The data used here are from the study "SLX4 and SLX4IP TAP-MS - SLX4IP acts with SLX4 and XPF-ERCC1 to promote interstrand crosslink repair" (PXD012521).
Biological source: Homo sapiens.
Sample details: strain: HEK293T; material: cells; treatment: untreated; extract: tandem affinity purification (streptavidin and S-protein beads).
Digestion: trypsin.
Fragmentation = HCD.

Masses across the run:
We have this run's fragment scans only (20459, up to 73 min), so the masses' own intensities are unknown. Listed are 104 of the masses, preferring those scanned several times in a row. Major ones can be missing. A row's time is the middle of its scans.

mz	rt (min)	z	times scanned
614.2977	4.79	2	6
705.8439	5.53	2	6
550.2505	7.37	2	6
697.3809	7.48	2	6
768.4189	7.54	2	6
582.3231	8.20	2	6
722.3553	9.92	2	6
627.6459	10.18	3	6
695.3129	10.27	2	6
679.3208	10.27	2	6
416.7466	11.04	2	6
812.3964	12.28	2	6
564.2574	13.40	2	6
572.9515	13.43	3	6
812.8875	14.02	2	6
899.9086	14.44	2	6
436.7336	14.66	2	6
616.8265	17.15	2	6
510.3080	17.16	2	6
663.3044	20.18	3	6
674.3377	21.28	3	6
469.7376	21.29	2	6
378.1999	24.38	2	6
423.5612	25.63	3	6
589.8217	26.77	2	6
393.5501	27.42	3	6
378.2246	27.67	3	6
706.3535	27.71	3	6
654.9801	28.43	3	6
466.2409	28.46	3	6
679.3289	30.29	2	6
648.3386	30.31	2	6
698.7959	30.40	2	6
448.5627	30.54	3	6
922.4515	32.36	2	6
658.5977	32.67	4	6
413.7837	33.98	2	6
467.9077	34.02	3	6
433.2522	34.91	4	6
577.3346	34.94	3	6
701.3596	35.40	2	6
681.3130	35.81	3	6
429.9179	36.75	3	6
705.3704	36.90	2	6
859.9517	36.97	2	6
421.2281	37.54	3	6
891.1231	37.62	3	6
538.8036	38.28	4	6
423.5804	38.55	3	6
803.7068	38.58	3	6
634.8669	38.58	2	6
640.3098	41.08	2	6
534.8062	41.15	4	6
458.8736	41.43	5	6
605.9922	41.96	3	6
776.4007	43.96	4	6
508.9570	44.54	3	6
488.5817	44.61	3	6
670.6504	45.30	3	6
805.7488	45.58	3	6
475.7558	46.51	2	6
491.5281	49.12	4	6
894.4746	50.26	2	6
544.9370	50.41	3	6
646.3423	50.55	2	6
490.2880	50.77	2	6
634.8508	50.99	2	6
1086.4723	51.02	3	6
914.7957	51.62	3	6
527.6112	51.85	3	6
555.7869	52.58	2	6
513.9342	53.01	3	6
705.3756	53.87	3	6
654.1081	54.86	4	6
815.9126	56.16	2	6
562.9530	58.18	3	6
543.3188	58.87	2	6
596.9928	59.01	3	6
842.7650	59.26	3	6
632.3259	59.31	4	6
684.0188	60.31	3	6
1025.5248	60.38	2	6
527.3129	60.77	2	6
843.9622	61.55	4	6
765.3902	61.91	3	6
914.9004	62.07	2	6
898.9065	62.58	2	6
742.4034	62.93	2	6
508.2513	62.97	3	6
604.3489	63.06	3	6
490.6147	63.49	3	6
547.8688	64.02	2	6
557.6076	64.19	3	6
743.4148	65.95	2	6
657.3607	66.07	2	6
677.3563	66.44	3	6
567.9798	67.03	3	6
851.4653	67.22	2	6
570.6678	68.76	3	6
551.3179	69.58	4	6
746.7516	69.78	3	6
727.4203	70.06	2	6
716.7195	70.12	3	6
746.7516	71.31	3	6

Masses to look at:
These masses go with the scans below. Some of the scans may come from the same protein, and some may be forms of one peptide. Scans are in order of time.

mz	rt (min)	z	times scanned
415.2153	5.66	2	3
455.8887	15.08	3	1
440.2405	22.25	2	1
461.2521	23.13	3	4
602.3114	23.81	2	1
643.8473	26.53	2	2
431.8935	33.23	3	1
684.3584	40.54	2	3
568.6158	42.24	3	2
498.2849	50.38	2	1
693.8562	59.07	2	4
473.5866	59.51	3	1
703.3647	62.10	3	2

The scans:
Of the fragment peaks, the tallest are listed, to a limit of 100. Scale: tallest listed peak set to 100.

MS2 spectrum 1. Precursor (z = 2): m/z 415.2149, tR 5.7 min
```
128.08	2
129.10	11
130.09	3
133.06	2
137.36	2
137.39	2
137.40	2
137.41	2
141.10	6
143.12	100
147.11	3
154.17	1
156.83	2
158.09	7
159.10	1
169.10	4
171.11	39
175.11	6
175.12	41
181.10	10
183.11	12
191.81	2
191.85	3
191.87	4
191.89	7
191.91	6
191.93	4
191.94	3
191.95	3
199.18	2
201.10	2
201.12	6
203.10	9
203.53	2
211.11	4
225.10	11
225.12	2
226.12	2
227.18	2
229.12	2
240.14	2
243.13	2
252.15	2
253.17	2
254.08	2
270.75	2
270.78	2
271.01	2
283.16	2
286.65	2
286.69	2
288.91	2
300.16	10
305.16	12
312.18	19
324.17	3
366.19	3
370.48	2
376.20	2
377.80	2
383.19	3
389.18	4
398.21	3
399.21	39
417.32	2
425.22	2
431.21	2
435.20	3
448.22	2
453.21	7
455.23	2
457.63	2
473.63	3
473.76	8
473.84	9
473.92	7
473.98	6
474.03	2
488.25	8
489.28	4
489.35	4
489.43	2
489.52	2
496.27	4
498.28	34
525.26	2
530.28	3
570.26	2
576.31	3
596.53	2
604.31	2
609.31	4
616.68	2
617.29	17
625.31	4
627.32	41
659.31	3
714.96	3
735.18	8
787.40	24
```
Matches:
* TTPPGGGSR, probability 0.80
From: Zinc finger protein 837 (ZNF837, Q96EG3), if the peptide is right
Peak assignments: 158.09 y1-17, 175.11 a2, 175.12 y1, 203.10 b2, 300.16 b3, 305.16 y7-18^2, 376.20 y4, 530.28 y6, 609.31 y7-18, 627.32 y7

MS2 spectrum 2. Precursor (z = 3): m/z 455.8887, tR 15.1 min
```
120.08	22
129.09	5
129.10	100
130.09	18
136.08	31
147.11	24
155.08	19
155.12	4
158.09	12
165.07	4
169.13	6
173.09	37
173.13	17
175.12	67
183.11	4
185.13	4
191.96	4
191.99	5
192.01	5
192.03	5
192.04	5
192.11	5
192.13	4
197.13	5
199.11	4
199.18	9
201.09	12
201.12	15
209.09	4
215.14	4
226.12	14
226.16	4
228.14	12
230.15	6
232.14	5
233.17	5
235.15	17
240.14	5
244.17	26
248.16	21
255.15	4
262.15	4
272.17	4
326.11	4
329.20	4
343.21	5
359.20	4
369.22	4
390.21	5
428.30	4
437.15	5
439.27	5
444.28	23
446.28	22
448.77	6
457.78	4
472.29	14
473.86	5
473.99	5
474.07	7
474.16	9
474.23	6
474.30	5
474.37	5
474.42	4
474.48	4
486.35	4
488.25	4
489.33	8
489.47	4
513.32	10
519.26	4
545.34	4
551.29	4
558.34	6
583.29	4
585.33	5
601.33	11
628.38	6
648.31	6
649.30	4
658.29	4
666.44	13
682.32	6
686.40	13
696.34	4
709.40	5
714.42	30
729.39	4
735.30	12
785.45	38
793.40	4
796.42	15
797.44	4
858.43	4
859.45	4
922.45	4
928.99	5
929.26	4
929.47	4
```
Matches:
* AEDKEW[Oxidation]M[Oxidation]PVTK, probability 0.40
From: Small ribosomal subunit protein uS5 (RPS2, P15880), if the peptide is right
Peak assignments: 129.10 y1-18, 130.09 y1-17, 147.11 y1, 173.09 a2, 201.09 b2, 230.15 y2-18, 248.16 y2, 444.28 y4, 551.29 y9-64^2, 583.29 y9^2, 793.40 y6, 922.45 y7

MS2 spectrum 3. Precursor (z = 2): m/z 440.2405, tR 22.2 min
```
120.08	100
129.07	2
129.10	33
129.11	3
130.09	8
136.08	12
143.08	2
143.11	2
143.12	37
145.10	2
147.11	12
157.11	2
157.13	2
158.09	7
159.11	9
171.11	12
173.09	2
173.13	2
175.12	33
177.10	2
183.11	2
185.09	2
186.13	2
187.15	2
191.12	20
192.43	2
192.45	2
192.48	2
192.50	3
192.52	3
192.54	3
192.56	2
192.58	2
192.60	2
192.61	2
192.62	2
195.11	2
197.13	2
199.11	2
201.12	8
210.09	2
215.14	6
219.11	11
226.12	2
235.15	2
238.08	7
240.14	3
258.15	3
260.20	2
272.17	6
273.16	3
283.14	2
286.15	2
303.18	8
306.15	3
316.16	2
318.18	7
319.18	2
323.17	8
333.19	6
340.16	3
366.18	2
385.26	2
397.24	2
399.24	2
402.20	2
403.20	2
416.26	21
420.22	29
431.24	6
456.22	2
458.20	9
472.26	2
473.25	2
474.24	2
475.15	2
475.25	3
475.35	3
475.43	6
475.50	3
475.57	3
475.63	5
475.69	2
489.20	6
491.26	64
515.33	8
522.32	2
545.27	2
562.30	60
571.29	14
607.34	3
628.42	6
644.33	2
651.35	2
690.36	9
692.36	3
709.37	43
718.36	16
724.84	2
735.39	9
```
Matches:
* GLFAASGTR, probability 0.99
From: E3 ubiquitin-protein ligase RLIM (RLIM, Q9NVW2)
Peak assignments: 120.08 immonium F, 143.08 internal AA, 143.12 a2, 157.11 y1-18, 158.09 y1-17, 171.11 b2, 175.12 y1, 191.12 internal FA-28, 219.11 internal FA, 316.16 y3-17, 318.18 b3, 333.19 y3, 403.20 y4-17, 420.22 y4, 431.24 precursor-18^2, 473.25 y5-18, 491.26 y5, 545.27 y6-17, 562.30 y6, 709.37 y7

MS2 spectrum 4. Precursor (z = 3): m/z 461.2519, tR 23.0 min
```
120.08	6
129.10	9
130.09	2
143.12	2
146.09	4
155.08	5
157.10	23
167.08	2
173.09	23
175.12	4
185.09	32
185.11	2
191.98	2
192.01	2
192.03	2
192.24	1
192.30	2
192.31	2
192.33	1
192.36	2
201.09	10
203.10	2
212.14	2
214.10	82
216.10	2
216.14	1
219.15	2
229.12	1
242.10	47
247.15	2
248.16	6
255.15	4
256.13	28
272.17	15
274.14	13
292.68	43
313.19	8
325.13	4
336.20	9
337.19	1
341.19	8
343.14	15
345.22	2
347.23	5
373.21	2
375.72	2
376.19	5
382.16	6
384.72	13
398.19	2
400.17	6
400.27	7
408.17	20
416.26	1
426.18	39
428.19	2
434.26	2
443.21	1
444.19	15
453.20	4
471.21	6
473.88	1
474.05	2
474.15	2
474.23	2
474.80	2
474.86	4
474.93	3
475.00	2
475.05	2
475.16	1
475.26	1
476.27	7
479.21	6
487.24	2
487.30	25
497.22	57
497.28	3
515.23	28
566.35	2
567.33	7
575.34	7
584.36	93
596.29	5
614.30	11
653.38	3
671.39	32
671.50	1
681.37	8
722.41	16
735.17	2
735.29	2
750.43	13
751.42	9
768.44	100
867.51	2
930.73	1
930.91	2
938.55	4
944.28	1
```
Matches: no peptide assigned

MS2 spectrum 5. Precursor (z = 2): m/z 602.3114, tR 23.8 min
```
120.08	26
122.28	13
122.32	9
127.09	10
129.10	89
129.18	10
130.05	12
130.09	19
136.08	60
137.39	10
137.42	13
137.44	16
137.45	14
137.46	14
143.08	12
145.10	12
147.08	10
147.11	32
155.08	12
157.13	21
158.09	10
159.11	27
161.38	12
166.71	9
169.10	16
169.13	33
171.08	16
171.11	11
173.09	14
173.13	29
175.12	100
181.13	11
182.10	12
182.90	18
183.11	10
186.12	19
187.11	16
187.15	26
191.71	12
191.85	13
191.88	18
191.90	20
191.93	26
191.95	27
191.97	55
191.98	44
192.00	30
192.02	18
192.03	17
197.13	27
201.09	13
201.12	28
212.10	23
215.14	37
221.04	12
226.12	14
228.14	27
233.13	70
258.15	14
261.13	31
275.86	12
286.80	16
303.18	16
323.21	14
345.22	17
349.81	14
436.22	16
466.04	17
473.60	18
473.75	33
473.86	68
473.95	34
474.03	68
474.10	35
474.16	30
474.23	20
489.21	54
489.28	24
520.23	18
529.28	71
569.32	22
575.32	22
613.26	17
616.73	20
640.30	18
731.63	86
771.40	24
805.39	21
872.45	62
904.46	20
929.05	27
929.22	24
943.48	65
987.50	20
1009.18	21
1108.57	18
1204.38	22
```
Matches:
* M[Oxidation]LATLEPEQR, probability 0.99
From: Delta-1-pyrroline-5-carboxylate synthase (ALDH18A1, P54886)
Peak assignments: 158.09 y1-17, 175.12 y1, 197.13 b2-64, 233.13 a2, 261.13 b2, 303.18 y2, 529.28 y4, 771.40 y6, 872.45 y7

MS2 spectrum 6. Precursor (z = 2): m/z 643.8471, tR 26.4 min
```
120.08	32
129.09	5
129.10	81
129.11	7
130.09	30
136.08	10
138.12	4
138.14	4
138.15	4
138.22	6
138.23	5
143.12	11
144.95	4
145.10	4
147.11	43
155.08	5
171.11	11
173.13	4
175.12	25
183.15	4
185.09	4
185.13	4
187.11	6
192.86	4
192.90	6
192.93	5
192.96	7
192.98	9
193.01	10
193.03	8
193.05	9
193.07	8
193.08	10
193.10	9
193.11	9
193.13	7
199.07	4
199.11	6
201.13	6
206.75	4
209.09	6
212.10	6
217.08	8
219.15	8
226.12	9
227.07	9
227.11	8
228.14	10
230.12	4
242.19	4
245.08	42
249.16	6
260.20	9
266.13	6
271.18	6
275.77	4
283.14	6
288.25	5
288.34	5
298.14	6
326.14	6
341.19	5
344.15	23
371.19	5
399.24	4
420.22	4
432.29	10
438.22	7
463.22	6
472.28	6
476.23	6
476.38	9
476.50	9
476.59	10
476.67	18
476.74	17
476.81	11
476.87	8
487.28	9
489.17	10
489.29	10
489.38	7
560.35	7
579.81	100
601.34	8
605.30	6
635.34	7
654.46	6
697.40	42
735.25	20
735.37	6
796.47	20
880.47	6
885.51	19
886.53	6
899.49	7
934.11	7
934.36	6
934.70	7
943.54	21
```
Matches:
* EDVFVHQTAIK, probability 0.99
From: Y-box-binding protein 1 (YBX1, P67809) (or a close relative)
Peak assignments: 120.08 immonium F, 129.10 y1-18, 130.09 y1-17, 147.11 y1, 217.08 a2, 227.07 b2-18, 242.19 y2-18, 245.08 b2, 260.20 y2, 326.14 b3-18, 344.15 b3, 432.29 y4, 472.28 y8^2, 560.35 y5, 697.40 y6, 796.47 y7, 943.54 y8

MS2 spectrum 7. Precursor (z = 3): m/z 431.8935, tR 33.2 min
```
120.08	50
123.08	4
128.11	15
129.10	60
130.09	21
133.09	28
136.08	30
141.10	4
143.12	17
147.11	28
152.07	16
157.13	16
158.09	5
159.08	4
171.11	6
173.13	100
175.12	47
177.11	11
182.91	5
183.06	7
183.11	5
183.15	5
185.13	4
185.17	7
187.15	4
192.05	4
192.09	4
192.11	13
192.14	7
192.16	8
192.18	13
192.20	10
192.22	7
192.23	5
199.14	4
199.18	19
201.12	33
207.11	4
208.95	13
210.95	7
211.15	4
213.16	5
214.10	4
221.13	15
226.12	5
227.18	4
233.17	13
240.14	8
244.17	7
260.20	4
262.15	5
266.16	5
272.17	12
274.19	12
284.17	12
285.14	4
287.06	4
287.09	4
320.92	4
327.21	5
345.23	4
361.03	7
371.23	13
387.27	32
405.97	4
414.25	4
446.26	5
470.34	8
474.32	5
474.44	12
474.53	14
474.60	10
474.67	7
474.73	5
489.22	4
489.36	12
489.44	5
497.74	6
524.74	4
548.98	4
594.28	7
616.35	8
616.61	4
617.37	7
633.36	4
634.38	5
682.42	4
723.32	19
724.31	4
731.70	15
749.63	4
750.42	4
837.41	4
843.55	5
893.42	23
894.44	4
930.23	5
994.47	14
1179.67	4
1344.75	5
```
Matches: no confident match

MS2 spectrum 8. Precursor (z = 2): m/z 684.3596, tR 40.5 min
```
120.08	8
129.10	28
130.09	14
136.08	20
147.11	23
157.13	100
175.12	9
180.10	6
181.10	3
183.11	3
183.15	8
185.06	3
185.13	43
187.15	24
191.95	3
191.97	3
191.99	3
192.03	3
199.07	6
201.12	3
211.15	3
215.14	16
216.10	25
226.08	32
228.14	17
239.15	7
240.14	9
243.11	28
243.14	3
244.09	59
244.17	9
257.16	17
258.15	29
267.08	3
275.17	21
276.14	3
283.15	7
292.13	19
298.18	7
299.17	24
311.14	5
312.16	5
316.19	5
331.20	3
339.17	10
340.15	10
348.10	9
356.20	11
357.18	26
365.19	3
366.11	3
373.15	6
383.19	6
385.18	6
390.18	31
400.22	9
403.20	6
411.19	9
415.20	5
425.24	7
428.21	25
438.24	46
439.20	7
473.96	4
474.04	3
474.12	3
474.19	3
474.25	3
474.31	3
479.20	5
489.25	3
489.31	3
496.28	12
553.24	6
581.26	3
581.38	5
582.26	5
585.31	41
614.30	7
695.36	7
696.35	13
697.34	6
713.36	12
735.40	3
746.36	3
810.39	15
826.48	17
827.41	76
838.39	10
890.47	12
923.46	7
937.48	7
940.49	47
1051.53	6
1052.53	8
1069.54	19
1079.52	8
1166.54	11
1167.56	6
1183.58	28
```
Matches:
* ALNEINQFYQK, probability 0.99
From: Alpha-S2-casein (CSN1S2, P02663, Bos taurus), a common contaminant
Peak assignments: 120.08 immonium F, 129.10 y1-18, 130.09 y1-17, 136.08 immonium Y, 147.11 y1, 157.13 a2, 185.13 b2, 215.14 internal EI-28, 216.10 internal NE-28, 226.08 internal NE-18, 228.14 internal LN, 243.11 internal NQ, 243.14 internal EI, 244.09 internal NE, 257.16 y2-18, 258.15 y2-17, 275.17 y2, 276.14 internal QF, 283.15 internal FY-28, 292.13 internal YQ, 299.17 b3, 311.14 internal FY, 339.17 internal LNE-18, 356.20 internal INQ, 357.18 internal LNE, 390.18 internal NQF, 411.19 b4-17, 438.24 y3, 553.24 internal NQFY, 585.31 y4, 696.35 y5-17, 713.36 y5, 810.39 y6-17, 827.41 y6, 940.49 y7, 1051.53 y8-18, 1052.53 y8-18 iso1, 1069.54 y8, 1183.58 y9

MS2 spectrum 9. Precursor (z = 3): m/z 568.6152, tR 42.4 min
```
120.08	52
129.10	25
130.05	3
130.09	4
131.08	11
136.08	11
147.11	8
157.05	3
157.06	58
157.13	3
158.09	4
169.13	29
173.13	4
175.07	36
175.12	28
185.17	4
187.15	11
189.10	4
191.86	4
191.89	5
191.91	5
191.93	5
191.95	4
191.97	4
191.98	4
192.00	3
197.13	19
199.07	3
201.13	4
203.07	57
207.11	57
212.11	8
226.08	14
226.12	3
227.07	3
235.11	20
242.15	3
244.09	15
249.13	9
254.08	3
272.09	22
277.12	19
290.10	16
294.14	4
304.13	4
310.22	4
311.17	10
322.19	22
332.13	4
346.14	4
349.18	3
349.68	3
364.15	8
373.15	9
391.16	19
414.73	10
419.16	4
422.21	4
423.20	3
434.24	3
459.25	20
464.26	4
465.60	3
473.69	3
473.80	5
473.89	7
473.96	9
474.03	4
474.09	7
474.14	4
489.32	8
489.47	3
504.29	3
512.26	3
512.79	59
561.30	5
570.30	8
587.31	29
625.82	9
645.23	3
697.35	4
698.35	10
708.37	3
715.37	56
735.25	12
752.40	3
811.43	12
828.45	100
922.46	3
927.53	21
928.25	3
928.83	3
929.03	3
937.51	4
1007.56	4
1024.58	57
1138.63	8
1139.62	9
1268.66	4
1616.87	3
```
Matches:
* SDSFENPVLQQHFR, probability 0.99
From: X-ray repair cross-complementing protein 6 (XRCC6, P12956)
Peak assignments: 120.08 immonium F, 158.09 y1-17, 169.13 internal PV-28, 175.07 a2, 175.12 y1, 197.13 internal PV, 203.07 b2, 207.11 internal SF-28, 212.11 internal NP, 226.08 internal EN-18, 235.11 internal SF, 242.15 internal LQ, 244.09 internal EN, 249.13 internal FE-28, 272.09 b3-18, 277.12 internal FE, 290.10 b3, 310.22 internal PVL, 311.17 internal NPV, 322.19 y2, 346.14 internal SFE-18, 349.68 y5-17^2, 364.15 internal SFE, 373.15 internal FEN-18, 391.16 internal FEN, 414.73 y6^2, 419.16 b4-18, 459.25 y3, 464.26 y7^2, 512.79 y8^2, 561.30 y9-17^2, 587.31 y4, 625.82 y10-17^2, 698.35 y5-17, 715.37 y5, 811.43 y6-17, 828.45 y6, 927.53 y7, 1024.58 y8

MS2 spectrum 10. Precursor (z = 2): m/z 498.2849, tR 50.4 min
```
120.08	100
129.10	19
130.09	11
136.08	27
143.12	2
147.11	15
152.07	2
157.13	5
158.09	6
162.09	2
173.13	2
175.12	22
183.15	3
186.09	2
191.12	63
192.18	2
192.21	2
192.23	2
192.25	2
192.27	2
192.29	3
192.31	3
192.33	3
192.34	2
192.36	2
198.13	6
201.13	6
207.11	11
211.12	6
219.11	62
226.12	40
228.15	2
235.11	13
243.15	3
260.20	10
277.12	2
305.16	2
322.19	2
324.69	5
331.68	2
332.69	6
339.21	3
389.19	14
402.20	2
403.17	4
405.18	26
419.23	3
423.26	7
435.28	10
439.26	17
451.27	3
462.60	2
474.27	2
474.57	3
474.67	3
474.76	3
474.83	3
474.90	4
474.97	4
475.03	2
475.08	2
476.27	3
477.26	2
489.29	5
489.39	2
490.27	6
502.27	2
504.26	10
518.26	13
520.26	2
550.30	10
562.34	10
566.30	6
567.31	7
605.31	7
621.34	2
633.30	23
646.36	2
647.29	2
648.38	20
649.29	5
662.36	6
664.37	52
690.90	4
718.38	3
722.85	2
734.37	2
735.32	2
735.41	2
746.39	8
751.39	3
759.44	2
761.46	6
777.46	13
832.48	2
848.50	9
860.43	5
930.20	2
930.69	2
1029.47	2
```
Matches: unknown

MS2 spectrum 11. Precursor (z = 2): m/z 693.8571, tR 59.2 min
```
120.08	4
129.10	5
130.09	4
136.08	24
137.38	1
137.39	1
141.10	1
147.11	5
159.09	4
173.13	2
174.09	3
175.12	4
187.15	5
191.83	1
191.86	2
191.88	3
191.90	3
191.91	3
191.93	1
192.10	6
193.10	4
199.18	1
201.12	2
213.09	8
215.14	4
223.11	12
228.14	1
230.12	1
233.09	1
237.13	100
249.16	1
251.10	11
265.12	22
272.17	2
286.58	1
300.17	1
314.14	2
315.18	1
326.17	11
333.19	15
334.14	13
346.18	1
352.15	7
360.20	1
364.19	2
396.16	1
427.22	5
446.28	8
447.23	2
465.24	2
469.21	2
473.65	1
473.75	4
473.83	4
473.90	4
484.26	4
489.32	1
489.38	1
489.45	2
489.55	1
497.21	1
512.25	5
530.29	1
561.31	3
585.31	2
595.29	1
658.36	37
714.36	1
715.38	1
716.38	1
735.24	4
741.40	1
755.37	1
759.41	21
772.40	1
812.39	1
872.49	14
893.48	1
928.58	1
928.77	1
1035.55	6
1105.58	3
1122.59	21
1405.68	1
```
Matches:
* TYSYLTPDLWK, probability 0.99
From: Small ribosomal subunit protein uS5 (RPS2, P15880)
Peak assignments: 129.10 y1-18, 130.09 y1-17, 136.08 immonium Y, 147.11 y1, 159.09 immonium W, 187.15 internal LT-28, 213.09 internal PD, 215.14 internal LT, 223.11 internal YS-28, 233.09 internal YS-18, 237.13 a2, 251.10 internal YS, 265.12 b2, 272.17 internal LW-28, 300.17 internal LW, 314.14 internal TPD, 315.18 y2-18, 326.17 internal PDL, 333.19 y2, 334.14 b3-18, 346.18 internal SYL-18, 352.15 b3, 364.19 internal SYL, 427.22 internal LTPD, 446.28 y3, 465.24 internal SYLT, 497.21 b4-18, 512.25 internal PDLW, 561.31 y4, 658.36 y5, 741.40 y6-18, 759.41 y6, 872.49 y7, 1122.59 y9

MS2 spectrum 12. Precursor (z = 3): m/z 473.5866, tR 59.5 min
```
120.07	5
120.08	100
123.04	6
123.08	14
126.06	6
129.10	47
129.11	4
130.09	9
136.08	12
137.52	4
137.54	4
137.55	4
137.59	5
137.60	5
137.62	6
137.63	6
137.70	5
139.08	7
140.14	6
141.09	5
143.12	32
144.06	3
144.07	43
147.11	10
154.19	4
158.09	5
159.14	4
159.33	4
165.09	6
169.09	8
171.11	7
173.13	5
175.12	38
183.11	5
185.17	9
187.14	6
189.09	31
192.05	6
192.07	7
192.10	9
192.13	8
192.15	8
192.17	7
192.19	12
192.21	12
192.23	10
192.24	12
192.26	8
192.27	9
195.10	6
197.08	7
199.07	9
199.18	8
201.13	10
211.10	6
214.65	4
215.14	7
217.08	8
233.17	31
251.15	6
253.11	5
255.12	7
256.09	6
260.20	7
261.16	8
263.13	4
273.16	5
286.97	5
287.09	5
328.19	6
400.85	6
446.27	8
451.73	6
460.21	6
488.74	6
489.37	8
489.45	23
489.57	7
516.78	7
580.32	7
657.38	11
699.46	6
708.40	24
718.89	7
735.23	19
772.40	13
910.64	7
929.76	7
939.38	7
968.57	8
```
Matches:
* DTGIFLDLM[Oxidation]HLK, probability 0.60
* DTGIFLDLMH[Oxidation]LK, probability 0.15
From: X-ray repair cross-complementing protein 6 (XRCC6, P12956), if the peptide is right
Peak assignments for the first candidate: 120.08 immonium F, 129.10 y1-18, 130.09 y1-17, 147.11 y1, 189.09 a2, 199.07 b2-18, 217.08 b2, 256.09 b3-18, 260.20 y2, 516.78 y8^2, 657.38 y5, 708.40 y6-64, 772.40 y6

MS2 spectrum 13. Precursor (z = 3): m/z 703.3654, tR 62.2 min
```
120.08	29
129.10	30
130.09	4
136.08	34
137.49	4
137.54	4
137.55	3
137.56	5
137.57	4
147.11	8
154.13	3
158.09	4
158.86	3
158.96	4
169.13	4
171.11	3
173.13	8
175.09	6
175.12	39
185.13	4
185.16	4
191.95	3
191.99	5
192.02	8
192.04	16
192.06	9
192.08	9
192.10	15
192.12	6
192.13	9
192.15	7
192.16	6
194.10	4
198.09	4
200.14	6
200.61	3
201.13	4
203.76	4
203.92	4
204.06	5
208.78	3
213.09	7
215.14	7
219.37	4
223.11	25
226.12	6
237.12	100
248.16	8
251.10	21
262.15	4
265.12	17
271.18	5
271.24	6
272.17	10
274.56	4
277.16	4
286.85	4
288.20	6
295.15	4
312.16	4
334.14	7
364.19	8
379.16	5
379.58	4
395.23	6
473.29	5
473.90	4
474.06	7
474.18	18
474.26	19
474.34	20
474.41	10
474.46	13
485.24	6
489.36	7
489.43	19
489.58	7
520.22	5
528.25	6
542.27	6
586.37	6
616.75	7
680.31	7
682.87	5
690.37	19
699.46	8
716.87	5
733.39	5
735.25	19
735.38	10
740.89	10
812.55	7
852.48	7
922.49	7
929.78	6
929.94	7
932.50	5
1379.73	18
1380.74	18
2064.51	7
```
Matches:
* TYSYLTPDLW[Oxidation]KETVFTK, probability 0.30
* TYSYLTP[Oxidation]DLWKETVFTK, probability 0.05
From: Small ribosomal subunit protein uS5 (RPS2, P15880), if the peptide is right
Peak assignments for the first candidate: 120.08 immonium F, 129.10 y1-18, 130.09 y1-17, 136.08 immonium Y, 147.11 y1, 237.12 a2, 248.16 y2, 265.12 b2, 334.14 b3-18, 364.19 internal SYL, 395.23 y3, 528.25 internal PDLW[Oxidation], 690.37 y11^2, 740.89 y12^2, 852.48 y7, 922.49 y15^2, 1379.73 y11

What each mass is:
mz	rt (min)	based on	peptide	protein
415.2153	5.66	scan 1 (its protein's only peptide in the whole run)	TTPPGGGSR (uncertain)	ZNF837, if the peptide is right (rests on one peptide)
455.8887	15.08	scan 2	AEDKEW[Oxidation]M[Oxidation]PVTK (only a guess)	RPS2, if the peptide is right
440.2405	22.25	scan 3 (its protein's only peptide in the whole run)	GLFAASGTR	RLIM (rests on one peptide)
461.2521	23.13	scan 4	not assigned	-
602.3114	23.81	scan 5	M[Oxidation]LATLEPEQR	ALDH18A1
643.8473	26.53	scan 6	EDVFVHQTAIK	YBX1 (or a close relative)
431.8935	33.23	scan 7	not assigned	-
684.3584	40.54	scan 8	ALNEINQFYQK	CSN1S2 of Bos taurus, a contaminant
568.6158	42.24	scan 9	SDSFENPVLQQHFR	XRCC6
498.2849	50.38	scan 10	not assigned	-
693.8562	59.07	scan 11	TYSYLTPDLWK	RPS2
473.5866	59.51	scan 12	DTGIFLDLM[Oxidation]HLK (uncertain)	XRCC6, if the peptide is right
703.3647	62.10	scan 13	TYSYLTPDLW[Oxidation]KETVFTK (only a guess)	RPS2, if the peptide is right